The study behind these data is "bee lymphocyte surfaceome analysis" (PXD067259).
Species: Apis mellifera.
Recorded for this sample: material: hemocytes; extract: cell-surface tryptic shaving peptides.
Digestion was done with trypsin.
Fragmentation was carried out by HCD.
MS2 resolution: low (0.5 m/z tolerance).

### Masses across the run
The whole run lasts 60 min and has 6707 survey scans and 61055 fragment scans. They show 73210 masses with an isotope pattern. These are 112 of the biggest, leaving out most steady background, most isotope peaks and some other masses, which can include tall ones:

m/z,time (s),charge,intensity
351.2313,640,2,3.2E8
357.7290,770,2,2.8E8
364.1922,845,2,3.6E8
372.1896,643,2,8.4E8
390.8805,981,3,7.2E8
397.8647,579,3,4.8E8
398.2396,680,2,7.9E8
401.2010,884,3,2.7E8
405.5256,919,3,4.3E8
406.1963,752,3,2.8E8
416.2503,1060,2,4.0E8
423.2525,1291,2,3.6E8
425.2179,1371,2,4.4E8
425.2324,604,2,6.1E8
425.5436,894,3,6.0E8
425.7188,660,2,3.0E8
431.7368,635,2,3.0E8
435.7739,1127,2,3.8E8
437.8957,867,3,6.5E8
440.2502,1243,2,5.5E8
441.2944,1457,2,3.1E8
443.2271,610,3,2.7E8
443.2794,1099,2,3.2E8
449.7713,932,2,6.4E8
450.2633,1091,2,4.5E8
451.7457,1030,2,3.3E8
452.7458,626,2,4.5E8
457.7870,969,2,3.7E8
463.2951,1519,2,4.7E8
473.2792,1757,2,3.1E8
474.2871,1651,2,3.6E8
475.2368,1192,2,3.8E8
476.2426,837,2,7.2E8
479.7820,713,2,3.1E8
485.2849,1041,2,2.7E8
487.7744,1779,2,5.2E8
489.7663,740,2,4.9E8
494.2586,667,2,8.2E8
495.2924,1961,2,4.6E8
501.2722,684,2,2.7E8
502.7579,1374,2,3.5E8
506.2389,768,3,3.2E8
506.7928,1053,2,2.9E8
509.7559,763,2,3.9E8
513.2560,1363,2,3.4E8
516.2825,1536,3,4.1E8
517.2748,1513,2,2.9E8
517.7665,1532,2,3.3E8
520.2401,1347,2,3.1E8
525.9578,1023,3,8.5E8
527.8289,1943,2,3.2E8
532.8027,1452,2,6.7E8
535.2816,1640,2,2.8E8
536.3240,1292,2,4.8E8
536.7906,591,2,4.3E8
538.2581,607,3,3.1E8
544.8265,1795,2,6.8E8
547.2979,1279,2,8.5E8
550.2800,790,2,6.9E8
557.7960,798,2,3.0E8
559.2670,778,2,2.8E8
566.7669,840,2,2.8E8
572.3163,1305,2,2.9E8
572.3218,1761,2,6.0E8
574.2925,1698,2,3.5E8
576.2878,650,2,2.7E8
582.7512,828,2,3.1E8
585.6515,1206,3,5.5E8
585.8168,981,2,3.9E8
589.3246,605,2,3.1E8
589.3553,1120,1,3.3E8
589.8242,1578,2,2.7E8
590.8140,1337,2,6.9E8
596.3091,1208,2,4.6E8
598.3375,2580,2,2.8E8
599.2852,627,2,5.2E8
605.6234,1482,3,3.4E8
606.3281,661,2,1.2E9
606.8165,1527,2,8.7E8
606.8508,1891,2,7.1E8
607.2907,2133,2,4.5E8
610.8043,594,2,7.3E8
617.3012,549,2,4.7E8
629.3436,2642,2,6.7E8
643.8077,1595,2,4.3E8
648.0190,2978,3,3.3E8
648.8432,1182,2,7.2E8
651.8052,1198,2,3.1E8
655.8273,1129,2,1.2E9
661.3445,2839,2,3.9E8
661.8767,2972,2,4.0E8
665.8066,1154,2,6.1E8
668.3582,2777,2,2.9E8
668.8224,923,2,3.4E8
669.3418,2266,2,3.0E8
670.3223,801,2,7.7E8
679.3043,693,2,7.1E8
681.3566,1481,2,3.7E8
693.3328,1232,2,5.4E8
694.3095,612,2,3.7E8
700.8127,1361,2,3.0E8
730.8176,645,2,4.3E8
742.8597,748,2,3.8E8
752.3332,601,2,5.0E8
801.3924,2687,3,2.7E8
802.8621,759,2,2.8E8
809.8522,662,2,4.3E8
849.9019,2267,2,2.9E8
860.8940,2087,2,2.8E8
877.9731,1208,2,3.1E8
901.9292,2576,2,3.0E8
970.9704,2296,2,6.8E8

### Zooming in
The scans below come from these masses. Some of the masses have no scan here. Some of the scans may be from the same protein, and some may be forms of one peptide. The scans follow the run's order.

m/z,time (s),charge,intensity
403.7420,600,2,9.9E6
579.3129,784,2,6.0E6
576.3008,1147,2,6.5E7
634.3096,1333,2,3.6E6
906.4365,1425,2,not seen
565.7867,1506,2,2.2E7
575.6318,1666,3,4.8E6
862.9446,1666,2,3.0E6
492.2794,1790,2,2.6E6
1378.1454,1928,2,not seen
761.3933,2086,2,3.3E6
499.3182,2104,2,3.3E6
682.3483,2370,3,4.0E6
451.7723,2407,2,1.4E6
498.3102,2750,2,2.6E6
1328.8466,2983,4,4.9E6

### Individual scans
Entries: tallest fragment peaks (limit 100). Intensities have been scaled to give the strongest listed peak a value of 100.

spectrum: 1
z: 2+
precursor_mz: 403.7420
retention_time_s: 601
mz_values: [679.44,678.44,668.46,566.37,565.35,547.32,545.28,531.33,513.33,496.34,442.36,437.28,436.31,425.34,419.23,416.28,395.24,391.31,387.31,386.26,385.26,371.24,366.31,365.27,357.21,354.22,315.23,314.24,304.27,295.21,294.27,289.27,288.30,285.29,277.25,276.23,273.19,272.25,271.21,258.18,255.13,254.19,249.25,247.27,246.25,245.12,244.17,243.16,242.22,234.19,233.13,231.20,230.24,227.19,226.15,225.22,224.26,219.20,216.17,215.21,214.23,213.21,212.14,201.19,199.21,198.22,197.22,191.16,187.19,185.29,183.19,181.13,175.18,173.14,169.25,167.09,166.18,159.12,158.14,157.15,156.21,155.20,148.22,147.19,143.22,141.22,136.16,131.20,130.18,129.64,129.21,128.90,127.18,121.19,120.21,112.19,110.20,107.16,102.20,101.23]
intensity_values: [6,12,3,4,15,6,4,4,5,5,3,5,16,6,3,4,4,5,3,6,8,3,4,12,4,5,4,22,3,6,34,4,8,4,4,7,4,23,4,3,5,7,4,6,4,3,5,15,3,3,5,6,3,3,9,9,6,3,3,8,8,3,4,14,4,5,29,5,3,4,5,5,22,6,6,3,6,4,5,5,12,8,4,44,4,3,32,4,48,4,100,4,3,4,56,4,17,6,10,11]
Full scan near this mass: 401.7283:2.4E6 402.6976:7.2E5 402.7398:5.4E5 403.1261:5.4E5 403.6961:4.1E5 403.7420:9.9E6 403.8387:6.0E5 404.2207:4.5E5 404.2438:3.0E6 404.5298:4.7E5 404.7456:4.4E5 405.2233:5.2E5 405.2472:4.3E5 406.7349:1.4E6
Interpretation: KIEAAFK
Conf.: very high, 99%
Protein: Mesencephalic astrocyte-derived neurotrophic factor homolog (552645, A0A7M7RB56)
Fragment ions:
- a(1)+, 101.23
- immonium F, 120.21
- y(1)-H2O+, 129.21
- y(1)+, 147.19
- a(2)+, 214.23
- b(2)-H2O+, 224.26
- b(2)-NH3+, 225.22
- b(2)+, 242.22
- y(2)-H2O+, 276.23
- y(2)+, 294.27
- b(3)-NH3+, 354.22
- y(3)+, 365.27
- y(3)+ iso1, 366.31
- b(3)+, 371.24
- y(4)+, 436.31
- y(4)+ iso1, 437.28
- b(4)+, 442.36
- b(5)-NH3+, 496.34
- b(5)+, 513.33
- y(5)-H2O+, 547.32
- y(5)+, 565.35
- y(5)+ iso1, 566.37
- y(6)+, 678.44
- y(6)+ iso1, 679.44

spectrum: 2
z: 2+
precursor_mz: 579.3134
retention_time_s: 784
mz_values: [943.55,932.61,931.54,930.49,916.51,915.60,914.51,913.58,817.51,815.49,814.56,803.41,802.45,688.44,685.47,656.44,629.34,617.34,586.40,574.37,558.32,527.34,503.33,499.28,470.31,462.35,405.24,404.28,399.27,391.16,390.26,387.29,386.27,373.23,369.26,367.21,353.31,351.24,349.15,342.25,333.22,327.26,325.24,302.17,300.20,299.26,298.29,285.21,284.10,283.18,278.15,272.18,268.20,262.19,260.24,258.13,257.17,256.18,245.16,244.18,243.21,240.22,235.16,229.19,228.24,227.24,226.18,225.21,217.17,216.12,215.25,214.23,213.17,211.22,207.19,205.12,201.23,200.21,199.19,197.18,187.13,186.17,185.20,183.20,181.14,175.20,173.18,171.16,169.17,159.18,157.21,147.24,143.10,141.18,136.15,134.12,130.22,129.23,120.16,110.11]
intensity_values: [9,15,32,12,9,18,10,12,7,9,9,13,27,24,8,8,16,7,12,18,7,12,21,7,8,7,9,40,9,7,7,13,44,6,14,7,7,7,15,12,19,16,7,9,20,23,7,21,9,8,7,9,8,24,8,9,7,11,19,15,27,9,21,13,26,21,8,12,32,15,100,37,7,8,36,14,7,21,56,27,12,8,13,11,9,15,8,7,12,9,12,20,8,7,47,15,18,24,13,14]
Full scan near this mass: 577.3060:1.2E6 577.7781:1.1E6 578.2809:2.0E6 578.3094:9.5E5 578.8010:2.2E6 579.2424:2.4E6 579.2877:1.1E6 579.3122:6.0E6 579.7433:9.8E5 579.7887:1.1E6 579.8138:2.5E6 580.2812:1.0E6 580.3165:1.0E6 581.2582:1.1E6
Interpretation: EIINNAVAADK
Conf.: very high, 98%
Protein: Programmed cell death 6-interacting protein isoform X1 (412662, A0A7M7RA11)
Fragment ions:
- y(1)+, 147.24
- a(2)+, 215.25
- b(2)-H2O+, 225.21
- b(2)+, 243.21
- y(2)-NH3+, 245.16
- y(2)+, 262.19
- y(3)+, 333.22
- y(4)-H2O+, 386.27
- y(4)+, 404.28
- y(4)+ iso1, 405.24
- b(4)+, 470.31
- y(5)+, 503.33
- y(6)+, 574.37
- y(7)+, 688.44
- y(8)+, 802.45
- y(8)+ iso1, 803.41
- y(9)+, 915.60
- y(9)+ iso1, 916.51

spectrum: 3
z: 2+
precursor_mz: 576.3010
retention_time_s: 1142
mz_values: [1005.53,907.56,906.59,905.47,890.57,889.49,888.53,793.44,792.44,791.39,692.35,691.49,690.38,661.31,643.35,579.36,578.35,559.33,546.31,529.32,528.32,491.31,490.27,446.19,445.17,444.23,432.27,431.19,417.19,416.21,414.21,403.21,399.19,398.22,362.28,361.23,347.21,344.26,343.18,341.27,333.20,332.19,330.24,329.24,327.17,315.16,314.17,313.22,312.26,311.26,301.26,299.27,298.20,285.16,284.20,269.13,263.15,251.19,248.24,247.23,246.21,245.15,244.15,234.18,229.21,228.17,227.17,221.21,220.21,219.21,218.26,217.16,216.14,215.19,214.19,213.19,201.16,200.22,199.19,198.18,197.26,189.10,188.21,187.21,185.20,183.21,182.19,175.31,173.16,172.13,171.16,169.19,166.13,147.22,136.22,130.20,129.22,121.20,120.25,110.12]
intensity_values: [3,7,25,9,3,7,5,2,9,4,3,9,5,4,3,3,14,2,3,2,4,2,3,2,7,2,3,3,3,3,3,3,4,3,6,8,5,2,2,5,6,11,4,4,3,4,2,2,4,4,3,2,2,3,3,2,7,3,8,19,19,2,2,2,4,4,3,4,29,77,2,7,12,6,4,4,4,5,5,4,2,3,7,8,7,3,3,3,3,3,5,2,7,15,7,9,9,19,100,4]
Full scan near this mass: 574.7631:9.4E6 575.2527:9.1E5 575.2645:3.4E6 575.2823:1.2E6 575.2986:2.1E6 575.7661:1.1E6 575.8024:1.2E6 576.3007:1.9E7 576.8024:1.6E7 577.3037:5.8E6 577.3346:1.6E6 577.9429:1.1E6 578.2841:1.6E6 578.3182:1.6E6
Interpretation: FVNTLSEDVK
Conf.: very high, 99%
Protein: Mesencephalic astrocyte-derived neurotrophic factor homolog (552645, A0A7M7RB56)
Fragment ions:
- y(1)-H2O+, 129.22
- y(1)+, 147.22
- a(2)+, 219.21
- y(2)-H2O+, 228.17
- y(2)+, 246.21
- b(2)+, 247.23
- b(4)-H2O+, 444.23
- b(4)-NH3+, 445.17
- b(4)-NH3+ iso1, 446.19
- y(4)+, 490.27
- y(5)-H2O+, 559.33
- y(6)+, 690.38
- b(8)-NH3+, 889.49
- b(8)-NH3+ iso1, 890.57
- y(8)+, 905.47
- b(8)+, 906.59
- b(8)+ iso1, 907.56
- b(9)+, 1005.53

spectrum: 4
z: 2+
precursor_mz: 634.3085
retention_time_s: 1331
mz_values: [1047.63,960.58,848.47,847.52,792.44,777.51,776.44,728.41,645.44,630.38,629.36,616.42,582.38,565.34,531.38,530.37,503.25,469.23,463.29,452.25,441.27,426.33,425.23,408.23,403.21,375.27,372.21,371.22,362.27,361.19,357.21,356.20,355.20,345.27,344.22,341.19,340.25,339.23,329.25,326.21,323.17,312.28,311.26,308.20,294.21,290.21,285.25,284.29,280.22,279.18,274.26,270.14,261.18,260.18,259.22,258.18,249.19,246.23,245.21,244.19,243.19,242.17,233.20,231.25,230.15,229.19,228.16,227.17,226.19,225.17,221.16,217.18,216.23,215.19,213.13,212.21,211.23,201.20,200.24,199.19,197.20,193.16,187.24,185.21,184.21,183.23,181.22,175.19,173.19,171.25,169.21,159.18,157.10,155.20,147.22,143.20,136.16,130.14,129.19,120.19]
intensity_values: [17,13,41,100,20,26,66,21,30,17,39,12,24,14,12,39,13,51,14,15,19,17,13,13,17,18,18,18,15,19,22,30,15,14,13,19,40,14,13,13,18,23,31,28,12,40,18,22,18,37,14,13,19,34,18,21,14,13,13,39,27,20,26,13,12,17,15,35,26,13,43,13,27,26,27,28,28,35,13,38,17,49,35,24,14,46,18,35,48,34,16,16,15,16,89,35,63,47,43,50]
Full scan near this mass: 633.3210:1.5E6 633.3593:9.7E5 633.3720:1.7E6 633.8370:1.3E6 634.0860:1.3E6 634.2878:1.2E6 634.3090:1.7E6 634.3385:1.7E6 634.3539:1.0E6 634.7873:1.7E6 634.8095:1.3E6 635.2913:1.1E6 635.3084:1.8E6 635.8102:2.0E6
Interpretation: GYSIAMDNAVAR
Conf.: very high, 99%
Protein: Aminopeptidase W07G4.4 isoform X1 (LOC410627, A0A7M7GP52)
Fragment ions:
- immonium Y, 136.16
- y(1)+, 175.19
- a(2)+, 193.16
- b(2)+, 221.16
- y(2)-NH3+, 229.19
- y(2)+, 246.23
- b(3)-H2O+, 290.21
- b(3)+, 308.20
- y(3)+, 345.27
- b(4)-H2O+, 403.21
- y(5)+, 530.37
- y(5)+ iso1, 531.38
- y(6)+, 645.44
- y(7)+, 776.44
- y(7)+ iso1, 777.51
- y(8)+, 847.52
- y(8)+ iso1, 848.47
- y(9)+, 960.58
- y(10)+, 1047.63

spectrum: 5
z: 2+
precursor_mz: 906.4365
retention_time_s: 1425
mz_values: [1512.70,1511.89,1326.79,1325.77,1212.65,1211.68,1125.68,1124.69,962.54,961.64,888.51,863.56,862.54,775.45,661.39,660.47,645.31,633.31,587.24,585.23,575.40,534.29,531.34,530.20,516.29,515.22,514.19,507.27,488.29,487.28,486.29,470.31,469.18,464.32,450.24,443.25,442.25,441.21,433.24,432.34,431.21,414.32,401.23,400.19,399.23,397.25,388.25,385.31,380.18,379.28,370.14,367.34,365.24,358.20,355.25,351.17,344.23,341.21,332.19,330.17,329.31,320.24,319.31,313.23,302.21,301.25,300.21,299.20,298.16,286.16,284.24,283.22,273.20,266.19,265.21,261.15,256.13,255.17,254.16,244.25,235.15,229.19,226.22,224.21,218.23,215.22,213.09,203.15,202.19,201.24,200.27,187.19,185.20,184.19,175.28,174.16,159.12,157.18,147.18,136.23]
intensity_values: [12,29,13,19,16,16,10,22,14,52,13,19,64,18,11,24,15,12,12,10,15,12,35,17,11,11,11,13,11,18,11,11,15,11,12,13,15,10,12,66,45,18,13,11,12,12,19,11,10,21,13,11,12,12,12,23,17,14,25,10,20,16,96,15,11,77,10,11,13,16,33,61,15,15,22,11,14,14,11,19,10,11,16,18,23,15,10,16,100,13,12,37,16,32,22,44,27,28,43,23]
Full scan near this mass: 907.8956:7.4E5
Interpretation: NSVGENSYVSDEVITAK
Conf.: very high, 99%
Protein: Aminopeptidase W07G4.4 isoform X1 (LOC410627, A0A7M7GP52)
Fragment ions:
- immonium Y, 136.23
- y(1)+, 147.18
- a(2)+, 174.16
- b(2)-H2O+, 184.19
- y(2)-H2O+, 200.27
- y(2)-NH3+, 201.24
- b(2)+, 202.19
- y(2)+, 218.23
- a(3)+, 273.20
- b(3)-H2O+, 283.22
- b(3)+, 301.25
- y(3)+, 319.31
- b(4)-NH3+, 341.21
- b(4)+, 358.20
- y(4)-H2O+, 414.32
- y(4)+, 432.34
- y(4)+ iso1, 433.24
- b(5)+, 487.28
- y(5)+, 531.34
- y(6)+, 660.47
- y(6)+ iso1, 661.39
- y(7)+, 775.45
- y(8)+, 862.54
- y(8)+ iso1, 863.56
- y(9)+, 961.64
- y(9)+ iso1, 962.54
- y(10)+, 1124.69
- y(10)+ iso1, 1125.68
- y(11)+, 1211.68
- y(12)+, 1325.77
- y(12)+ iso1, 1326.79
- y(14)+, 1511.89
- y(14)+ iso1, 1512.70

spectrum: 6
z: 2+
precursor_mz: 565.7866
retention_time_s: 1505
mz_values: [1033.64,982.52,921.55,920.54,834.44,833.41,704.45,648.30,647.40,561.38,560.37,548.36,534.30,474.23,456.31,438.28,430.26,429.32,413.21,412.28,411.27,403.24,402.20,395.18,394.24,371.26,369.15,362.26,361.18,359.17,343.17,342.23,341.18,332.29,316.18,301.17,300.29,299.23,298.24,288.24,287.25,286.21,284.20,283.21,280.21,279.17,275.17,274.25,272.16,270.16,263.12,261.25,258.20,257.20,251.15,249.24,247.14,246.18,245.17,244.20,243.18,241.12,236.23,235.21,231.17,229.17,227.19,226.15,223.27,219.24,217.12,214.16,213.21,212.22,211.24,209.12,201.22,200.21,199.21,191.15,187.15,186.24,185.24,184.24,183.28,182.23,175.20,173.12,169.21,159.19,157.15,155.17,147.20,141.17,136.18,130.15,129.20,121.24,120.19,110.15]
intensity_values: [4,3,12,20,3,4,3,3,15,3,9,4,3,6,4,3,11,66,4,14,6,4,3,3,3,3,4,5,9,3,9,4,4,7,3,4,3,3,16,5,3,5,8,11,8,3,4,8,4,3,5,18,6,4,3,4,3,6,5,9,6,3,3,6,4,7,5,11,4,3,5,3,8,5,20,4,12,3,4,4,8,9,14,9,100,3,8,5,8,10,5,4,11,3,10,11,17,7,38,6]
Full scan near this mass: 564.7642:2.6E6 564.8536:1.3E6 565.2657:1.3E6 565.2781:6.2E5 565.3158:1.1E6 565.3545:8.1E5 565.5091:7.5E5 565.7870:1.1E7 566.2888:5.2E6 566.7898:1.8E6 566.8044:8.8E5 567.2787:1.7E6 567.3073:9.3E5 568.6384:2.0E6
Interpretation: PISWSMPANK
Conf.: very high, 99%
Protein: Mesencephalic astrocyte-derived neurotrophic factor homolog (552645, A0A7M7RB56)
Fragment ions:
- y(1)-H2O+, 129.20
- y(1)+, 147.20
- immonium W, 159.19
- a(2)+, 183.28
- b(2)+, 211.24
- y(2)-H2O+, 243.18
- y(2)-NH3+, 244.20
- y(2)+, 261.25
- a(3)+, 270.16
- b(3)-H2O+, 280.21
- b(3)+, 298.24
- y(3)+, 332.29
- y(4)-H2O+, 411.27
- y(4)-NH3+, 412.28
- y(4)-NH3+ iso1, 413.21
- y(4)+, 429.32
- y(4)+ iso1, 430.26
- a(4)+, 456.31
- y(5)+, 560.37
- y(5)+ iso1, 561.38
- y(6)+, 647.40
- y(6)+ iso1, 648.30
- y(7)+, 833.41
- y(8)+, 920.54
- y(8)+ iso1, 921.55
- y(9)+, 1033.64

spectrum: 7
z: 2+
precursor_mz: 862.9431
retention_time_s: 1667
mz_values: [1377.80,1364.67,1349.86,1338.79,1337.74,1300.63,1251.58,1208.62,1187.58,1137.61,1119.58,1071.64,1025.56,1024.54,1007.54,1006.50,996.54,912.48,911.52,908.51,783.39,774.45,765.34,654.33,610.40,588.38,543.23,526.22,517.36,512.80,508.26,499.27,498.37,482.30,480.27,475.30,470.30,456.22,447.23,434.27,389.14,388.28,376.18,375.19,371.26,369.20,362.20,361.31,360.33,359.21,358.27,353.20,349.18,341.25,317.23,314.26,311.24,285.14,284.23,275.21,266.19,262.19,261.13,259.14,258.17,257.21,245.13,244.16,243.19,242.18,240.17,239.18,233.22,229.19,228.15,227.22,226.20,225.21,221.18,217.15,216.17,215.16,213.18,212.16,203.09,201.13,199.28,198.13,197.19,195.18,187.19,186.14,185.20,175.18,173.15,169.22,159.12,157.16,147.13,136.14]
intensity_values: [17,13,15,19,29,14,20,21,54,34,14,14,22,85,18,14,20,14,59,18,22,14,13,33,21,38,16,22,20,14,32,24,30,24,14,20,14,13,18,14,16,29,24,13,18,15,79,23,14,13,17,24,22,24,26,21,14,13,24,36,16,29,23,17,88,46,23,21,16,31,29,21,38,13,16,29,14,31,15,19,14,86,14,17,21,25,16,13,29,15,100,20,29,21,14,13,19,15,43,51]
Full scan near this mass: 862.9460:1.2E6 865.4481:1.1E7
Interpretation: DSVSHQEQLIAEIQK
Conf.: very high, 99%
Protein: Programmed cell death 6-interacting protein isoform X1 (412662, A0A7M7RA11)
Fragment ions:
- y(1)+, 147.13
- a(2)+, 175.18
- b(2)-H2O+, 185.20
- b(2)+, 203.09
- y(2)-H2O+, 257.21
- y(2)-NH3+, 258.17
- y(2)+, 275.21
- b(3)-H2O+, 284.23
- a(4)+, 361.31
- y(3)-NH3+ or b(4)-H2O+, 371.26
- y(3)+, 388.28
- a(5)+, 498.37
- b(5)-H2O+, 508.26
- y(4)+, 517.36
- b(5)+, 526.22
- y(5)+, 588.38
- b(6)+, 654.33
- b(7)-H2O+, 765.34
- b(7)+, 783.39
- b(8)+, 911.52
- b(8)+ iso1, 912.48
- b(9)-H2O+, 1006.50
- b(9)+, 1024.54
- b(9)+ iso1, 1025.56
- y(9)+, 1071.64
- b(10)-H2O+, 1119.58
- b(10)+, 1137.61
- b(11)+, 1208.62
- b(12)+, 1337.74
- b(12)+ iso1, 1338.79

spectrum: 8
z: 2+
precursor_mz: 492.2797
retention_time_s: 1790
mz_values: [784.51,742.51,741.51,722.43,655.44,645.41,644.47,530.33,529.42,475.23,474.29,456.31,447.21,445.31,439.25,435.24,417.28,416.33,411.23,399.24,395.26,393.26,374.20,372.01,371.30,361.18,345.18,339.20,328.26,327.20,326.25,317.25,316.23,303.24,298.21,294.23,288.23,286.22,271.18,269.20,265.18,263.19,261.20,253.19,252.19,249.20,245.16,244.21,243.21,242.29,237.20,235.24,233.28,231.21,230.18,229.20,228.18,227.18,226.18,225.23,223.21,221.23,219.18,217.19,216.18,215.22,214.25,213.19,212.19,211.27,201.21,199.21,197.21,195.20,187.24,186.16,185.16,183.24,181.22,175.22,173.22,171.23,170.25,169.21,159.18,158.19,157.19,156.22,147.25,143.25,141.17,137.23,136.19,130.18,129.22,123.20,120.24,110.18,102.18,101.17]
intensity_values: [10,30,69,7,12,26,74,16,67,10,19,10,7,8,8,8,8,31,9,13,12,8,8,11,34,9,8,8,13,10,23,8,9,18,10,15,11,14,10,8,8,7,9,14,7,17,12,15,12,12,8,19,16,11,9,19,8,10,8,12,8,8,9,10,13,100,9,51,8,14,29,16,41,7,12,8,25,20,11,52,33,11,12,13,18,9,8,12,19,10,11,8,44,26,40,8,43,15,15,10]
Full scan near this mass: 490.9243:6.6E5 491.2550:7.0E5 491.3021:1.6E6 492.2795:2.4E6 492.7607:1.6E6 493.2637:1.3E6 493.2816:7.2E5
Interpretation: ELPDLLQR
Conf.: high, 95%
Protein: Programmed cell death 6-interacting protein isoform X1 (412662, A0A7M7RA11)
Fragment ions:
- a(1)+, 102.18
- y(1)-NH3+, 158.19
- y(1)+, 175.22
- a(2)+, 215.22
- b(2)-H2O+, 225.23
- b(2)+, 243.21
- y(4)++, 265.18
- y(2)-NH3+, 286.22
- y(2)+, 303.24
- y(6)++, 371.30
- y(3)+, 416.33
- y(3)+ iso1, 417.28
- y(4)+, 529.42
- y(4)+ iso1, 530.33
- y(5)+, 644.47
- y(5)+ iso1, 645.41
- y(6)+, 741.51
- y(6)+ iso1, 742.51

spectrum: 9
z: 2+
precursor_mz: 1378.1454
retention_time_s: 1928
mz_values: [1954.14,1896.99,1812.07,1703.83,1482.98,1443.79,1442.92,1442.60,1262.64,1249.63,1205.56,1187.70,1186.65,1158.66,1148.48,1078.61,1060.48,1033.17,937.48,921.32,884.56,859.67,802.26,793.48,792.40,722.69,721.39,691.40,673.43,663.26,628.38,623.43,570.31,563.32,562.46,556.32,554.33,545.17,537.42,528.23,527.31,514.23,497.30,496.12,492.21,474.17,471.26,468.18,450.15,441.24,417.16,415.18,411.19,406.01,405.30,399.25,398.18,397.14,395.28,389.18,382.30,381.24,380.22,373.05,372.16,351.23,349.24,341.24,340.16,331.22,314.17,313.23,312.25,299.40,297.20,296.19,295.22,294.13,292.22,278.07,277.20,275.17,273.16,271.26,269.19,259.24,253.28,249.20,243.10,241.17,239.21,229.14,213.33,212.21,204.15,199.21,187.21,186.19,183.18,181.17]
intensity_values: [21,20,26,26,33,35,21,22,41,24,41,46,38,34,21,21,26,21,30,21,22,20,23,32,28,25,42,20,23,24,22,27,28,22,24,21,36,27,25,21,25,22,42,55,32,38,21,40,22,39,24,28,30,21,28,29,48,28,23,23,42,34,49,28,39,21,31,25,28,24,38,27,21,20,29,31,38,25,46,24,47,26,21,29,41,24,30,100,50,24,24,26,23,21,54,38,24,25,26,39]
Interpretation: LYQGGATPGGFHPGAAGGGGGAGGPTIEEVD as its M+1 isotope
Conf.: low, 55%
Protein: Heat shock 70 kDa protein cognate 4 (410620, A0A7M6UVC2), if the peptide is right
Fragment ions:
- a(2)+, 249.20
- b(2)-H2O+, 259.24
- b(2)+, 277.20
- b(3)+, 405.30
- a(7)+, 663.26
- b(7)-H2O+, 673.43
- b(7)+, 691.40
- y(7)+, 802.26
- b(10)-H2O+ or b(21)++, 884.56
- y(13)+, 1158.66
- b(12)+, 1186.65

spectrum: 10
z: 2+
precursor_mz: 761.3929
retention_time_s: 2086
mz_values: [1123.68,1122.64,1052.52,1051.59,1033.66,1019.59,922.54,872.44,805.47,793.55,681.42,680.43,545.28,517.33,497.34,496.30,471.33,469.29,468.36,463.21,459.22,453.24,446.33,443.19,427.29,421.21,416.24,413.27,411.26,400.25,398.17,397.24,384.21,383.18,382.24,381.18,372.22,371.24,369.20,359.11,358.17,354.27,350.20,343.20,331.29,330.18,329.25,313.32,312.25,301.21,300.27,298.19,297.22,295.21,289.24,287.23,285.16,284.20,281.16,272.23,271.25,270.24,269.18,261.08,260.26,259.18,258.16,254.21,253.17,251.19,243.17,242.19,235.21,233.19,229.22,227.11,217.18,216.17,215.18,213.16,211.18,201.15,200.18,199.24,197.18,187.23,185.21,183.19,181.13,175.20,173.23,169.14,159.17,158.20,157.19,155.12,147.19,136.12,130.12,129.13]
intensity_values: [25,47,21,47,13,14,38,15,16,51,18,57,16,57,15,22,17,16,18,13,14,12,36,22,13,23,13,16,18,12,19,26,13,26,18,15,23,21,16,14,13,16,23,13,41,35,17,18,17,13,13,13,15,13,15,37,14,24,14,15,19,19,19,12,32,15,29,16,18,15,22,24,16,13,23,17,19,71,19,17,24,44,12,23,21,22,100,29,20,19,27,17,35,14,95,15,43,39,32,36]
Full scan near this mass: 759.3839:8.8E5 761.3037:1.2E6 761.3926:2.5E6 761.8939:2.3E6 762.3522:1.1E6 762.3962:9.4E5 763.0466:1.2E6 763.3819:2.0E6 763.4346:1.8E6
Interpretation: LASQAEELYADALK
Conf.: very high, 99%
Protein: Programmed cell death 6-interacting protein isoform X1 (412662, A0A7M7RA11)
Fragment ions:
- y(1)-H2O+, 129.13
- immonium Y, 136.12
- y(1)+, 147.19
- a(2)+, 157.19
- b(2)+, 185.21
- y(2)+, 260.26
- b(3)+, 272.23
- y(3)-H2O+, 313.32
- y(3)+, 331.29
- b(4)-H2O+, 382.24
- b(4)-NH3+, 383.18
- b(4)+, 400.25
- y(4)+, 446.33
- b(5)+, 471.33
- y(5)+, 517.33
- y(6)+, 680.43
- y(6)+ iso1, 681.42
- y(7)+, 793.55
- y(8)+, 922.54
- y(9)+, 1051.59
- y(9)+ iso1, 1052.52
- y(10)+, 1122.64
- y(10)+ iso1, 1123.68

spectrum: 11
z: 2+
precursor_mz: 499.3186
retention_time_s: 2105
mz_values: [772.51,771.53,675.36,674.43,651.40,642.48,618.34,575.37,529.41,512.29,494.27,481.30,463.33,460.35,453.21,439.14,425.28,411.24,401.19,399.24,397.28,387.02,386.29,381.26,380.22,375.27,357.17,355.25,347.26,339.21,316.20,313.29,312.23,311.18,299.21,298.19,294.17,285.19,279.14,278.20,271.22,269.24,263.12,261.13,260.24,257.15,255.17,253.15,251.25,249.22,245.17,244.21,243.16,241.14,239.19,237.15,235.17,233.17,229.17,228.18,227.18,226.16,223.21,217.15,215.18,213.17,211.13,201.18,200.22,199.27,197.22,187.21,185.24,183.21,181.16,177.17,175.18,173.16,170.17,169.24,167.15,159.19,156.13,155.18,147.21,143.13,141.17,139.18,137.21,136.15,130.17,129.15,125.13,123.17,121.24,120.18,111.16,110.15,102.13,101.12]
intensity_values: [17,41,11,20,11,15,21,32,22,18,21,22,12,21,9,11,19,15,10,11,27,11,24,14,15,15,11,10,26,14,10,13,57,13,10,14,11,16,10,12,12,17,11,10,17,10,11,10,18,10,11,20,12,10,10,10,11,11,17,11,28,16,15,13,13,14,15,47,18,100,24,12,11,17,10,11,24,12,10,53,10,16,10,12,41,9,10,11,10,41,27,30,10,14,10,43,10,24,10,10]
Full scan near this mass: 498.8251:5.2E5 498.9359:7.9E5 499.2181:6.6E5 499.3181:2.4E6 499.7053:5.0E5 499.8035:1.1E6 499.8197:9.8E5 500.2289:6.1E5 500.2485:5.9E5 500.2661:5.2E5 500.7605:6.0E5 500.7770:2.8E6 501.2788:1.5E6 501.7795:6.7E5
Interpretation: IIPVDISIK
Conf.: very high, 98%
Protein: Small ribosomal subunit protein mS40 (552526, A0A7M7GPK0)
Fragment ions:
- y(1)-H2O+, 129.15
- y(1)+, 147.21
- a(2)+, 199.27
- b(2)+, 227.18
- y(2)-NH3+, 243.16
- y(2)+, 260.24
- y(3)+, 347.26
- y(4)+, 460.35
- y(5)+, 575.37
- b(6)+, 651.40
- y(6)+, 674.43
- y(6)+ iso1, 675.36
- y(7)+, 771.53
- y(7)+ iso1, 772.51

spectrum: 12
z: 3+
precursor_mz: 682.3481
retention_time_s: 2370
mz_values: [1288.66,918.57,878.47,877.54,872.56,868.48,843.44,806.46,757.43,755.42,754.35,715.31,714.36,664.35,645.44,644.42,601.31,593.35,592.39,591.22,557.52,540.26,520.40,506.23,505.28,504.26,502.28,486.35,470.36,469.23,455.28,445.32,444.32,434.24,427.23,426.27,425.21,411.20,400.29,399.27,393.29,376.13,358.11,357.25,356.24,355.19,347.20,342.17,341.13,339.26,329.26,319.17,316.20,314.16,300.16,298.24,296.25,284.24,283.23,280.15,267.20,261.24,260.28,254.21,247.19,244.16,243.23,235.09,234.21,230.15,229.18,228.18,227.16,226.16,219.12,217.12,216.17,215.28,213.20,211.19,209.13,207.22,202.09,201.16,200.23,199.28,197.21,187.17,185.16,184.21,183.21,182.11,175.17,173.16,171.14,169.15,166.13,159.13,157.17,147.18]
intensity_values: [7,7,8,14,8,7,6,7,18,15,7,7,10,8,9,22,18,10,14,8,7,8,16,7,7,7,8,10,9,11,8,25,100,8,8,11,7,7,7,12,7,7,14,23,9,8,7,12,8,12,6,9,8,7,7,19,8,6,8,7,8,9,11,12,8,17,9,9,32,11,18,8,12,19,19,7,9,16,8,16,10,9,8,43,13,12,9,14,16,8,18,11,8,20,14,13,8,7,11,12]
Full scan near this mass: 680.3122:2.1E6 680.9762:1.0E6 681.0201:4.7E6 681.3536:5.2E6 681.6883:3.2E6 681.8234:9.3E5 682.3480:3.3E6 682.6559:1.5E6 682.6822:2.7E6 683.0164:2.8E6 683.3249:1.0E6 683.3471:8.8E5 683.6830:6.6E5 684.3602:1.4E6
Interpretation: DKIEDIENDTDLSIPLSK
Conf.: very high, 99%
Protein: Small ribosomal subunit protein mS40 (552526, A0A7M7GPK0)
Fragment ions:
- y(1)+, 147.18
- b(2)-H2O+, 226.16
- y(2)+, 234.21
- b(2)+, 244.16
- b(3)-H2O+, 339.26
- y(3)+, 347.20
- b(3)+, 357.25
- y(4)-H2O+, 426.27
- y(4)+, 444.32
- y(4)+ iso1, 445.32
- b(4)-NH3+, 469.23
- b(4)+, 486.35
- y(5)-NH3+, 540.26
- y(5)+, 557.52
- b(5)+, 601.31
- y(6)+, 644.42
- y(6)+ iso1, 645.44
- b(6)+, 714.36
- y(7)+, 757.43
- b(7)+, 843.44
- y(8)+, 872.56
- b(11)+, 1288.66

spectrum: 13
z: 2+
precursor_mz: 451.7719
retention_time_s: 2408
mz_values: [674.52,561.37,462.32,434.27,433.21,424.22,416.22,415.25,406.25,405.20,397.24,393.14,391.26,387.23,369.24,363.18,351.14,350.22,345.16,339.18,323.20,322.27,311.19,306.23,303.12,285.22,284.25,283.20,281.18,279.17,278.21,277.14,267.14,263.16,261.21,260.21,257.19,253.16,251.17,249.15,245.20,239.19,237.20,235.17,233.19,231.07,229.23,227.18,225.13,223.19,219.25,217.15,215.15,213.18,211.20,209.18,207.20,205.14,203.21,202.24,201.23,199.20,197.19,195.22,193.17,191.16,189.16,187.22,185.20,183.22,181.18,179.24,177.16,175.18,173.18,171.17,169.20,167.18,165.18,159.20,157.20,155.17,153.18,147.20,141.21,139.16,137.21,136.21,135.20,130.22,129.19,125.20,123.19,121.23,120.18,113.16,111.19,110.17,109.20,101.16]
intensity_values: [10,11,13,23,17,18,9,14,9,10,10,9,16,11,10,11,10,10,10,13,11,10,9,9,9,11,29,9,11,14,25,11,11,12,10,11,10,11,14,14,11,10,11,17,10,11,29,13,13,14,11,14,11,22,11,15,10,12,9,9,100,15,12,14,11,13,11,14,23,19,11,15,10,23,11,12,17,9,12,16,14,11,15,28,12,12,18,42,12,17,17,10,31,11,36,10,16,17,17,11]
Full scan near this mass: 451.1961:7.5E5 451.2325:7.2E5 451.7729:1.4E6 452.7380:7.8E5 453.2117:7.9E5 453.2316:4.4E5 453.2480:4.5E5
Interpretation: DLLVAIMK
Conf.: high, 90%
Protein: Small ribosomal subunit protein mS40 (552526, A0A7M7GPK0)
Fragment ions:
- y(1)+, 147.20
- a(2)+, 201.23
- b(2)-H2O+, 211.20
- b(2)+, 229.23
- y(2)+, 278.21
- y(3)+, 391.26
- y(4)+, 462.32
- y(5)+, 561.37
- y(6)+, 674.52

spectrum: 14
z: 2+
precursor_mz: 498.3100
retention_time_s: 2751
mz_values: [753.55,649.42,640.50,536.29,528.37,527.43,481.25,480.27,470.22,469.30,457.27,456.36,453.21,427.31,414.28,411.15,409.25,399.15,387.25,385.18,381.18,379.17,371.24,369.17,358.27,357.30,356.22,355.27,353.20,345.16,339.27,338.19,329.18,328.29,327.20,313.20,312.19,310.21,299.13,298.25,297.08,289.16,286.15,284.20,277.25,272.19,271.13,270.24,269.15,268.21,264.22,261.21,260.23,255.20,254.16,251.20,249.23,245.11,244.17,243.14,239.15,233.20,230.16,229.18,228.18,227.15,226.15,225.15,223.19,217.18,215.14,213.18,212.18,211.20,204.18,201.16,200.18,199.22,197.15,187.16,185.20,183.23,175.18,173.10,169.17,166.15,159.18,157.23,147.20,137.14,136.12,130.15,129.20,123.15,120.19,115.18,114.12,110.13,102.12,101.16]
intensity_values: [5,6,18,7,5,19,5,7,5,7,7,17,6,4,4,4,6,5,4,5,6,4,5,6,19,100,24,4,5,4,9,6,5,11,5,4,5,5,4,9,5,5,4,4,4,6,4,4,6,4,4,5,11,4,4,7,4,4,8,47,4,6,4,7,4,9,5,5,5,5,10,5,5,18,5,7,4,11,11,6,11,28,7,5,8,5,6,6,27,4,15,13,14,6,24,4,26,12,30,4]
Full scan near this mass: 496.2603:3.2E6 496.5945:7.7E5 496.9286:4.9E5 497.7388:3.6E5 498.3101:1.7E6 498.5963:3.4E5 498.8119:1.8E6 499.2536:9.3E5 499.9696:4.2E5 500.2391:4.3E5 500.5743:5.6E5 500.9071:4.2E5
Interpretation: [Acetyl]-AELIAVPLK
Conf.: very high, 99%
Protein: Programmed cell death 6-interacting protein isoform X1 (412662, A0A7M7RA11)
Fragment ions:
- b(1)+, 114.12
- y(1)-H2O+, 129.20
- y(1)+, 147.20
- a(2)+, 215.14
- b(2)-H2O+, 225.15
- b(2)+, 243.14
- y(2)+, 260.23
- a(3)+, 328.29
- b(3)-H2O+, 338.19
- y(3)-H2O+, 339.27
- b(3)+, 356.22
- y(3)+, 357.30
- y(3)+ iso1, 358.27
- y(4)+, 456.36
- y(4)+ iso1, 457.27
- b(4)+, 469.30
- y(5)+, 527.43
- y(5)+ iso1, 528.37
- y(6)+, 640.50
- y(7)+, 753.55

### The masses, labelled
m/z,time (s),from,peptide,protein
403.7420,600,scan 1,KIEAAFK,Mesencephalic astrocyte-derived neurotrophic factor homolog (A0A7M7RB56)
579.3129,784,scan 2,EIINNAVAADK,Programmed cell death 6-interacting protein isoform X1 (A0A7M7RA11)
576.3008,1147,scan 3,FVNTLSEDVK,Mesencephalic astrocyte-derived neurotrophic factor homolog (A0A7M7RB56)
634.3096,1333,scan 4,GYSIAMDNAVAR,Aminopeptidase W07G4.4 isoform X1 (A0A7M7GP52)
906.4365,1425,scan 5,NSVGENSYVSDEVITAK,Aminopeptidase W07G4.4 isoform X1 (A0A7M7GP52)
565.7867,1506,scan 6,PISWSMPANK,Mesencephalic astrocyte-derived neurotrophic factor homolog (A0A7M7RB56)
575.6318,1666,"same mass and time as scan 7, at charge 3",DSVSHQEQLIAEIQK,Programmed cell death 6-interacting protein isoform X1 (A0A7M7RA11)
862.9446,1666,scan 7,DSVSHQEQLIAEIQK,Programmed cell death 6-interacting protein isoform X1 (A0A7M7RA11)
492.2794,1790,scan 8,ELPDLLQR,Programmed cell death 6-interacting protein isoform X1 (A0A7M7RA11)
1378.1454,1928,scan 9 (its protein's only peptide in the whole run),LYQGGATPGGFHPGAAGGGGGAGGPTIEEVD as its M+1 isotope (uncertain),"Heat shock 70 kDa protein cognate 4 (A0A7M6UVC2), if the peptide is right (rests on one peptide)"
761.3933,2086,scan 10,LASQAEELYADALK,Programmed cell death 6-interacting protein isoform X1 (A0A7M7RA11)
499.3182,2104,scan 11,IIPVDISIK,Small ribosomal subunit protein mS40 (A0A7M7GPK0)
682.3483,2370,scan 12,DKIEDIENDTDLSIPLSK,Small ribosomal subunit protein mS40 (A0A7M7GPK0)
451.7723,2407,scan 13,DLLVAIMK,Small ribosomal subunit protein mS40 (A0A7M7GPK0)
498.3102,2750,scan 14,[Acetyl]-AELIAVPLK,Programmed cell death 6-interacting protein isoform X1 (A0A7M7RA11)
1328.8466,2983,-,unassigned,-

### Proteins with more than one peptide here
- Scans 1, 3 and 6: 3 peptides of Mesencephalic astrocyte-derived neurotrophic factor homolog (552645, A0A7M7RB56). These scans cover residues 37-46, 51-57 and 91-100 of its 175 residues.
- Scans 2, 7, 8, 10 and 14: 5 peptides of Programmed cell death 6-interacting protein isoform X1 (412662, A0A7M7RA11). These scans cover residues 2-10, 209-222, 435-442, 493-503 and 610-624 of its 816 residues.
- Scans 4 and 5: 2 peptides of Aminopeptidase W07G4.4 isoform X1 (LOC410627, A0A7M7GP52). These scans cover residues 324-340 and 394-405 of its 524 residues.
- Scans 11, 12 and 13: 3 peptides of Small ribosomal subunit protein mS40 (552526, A0A7M7GPK0). These scans cover residues 36-53, 58-66 and 159-166 of its 189 residues.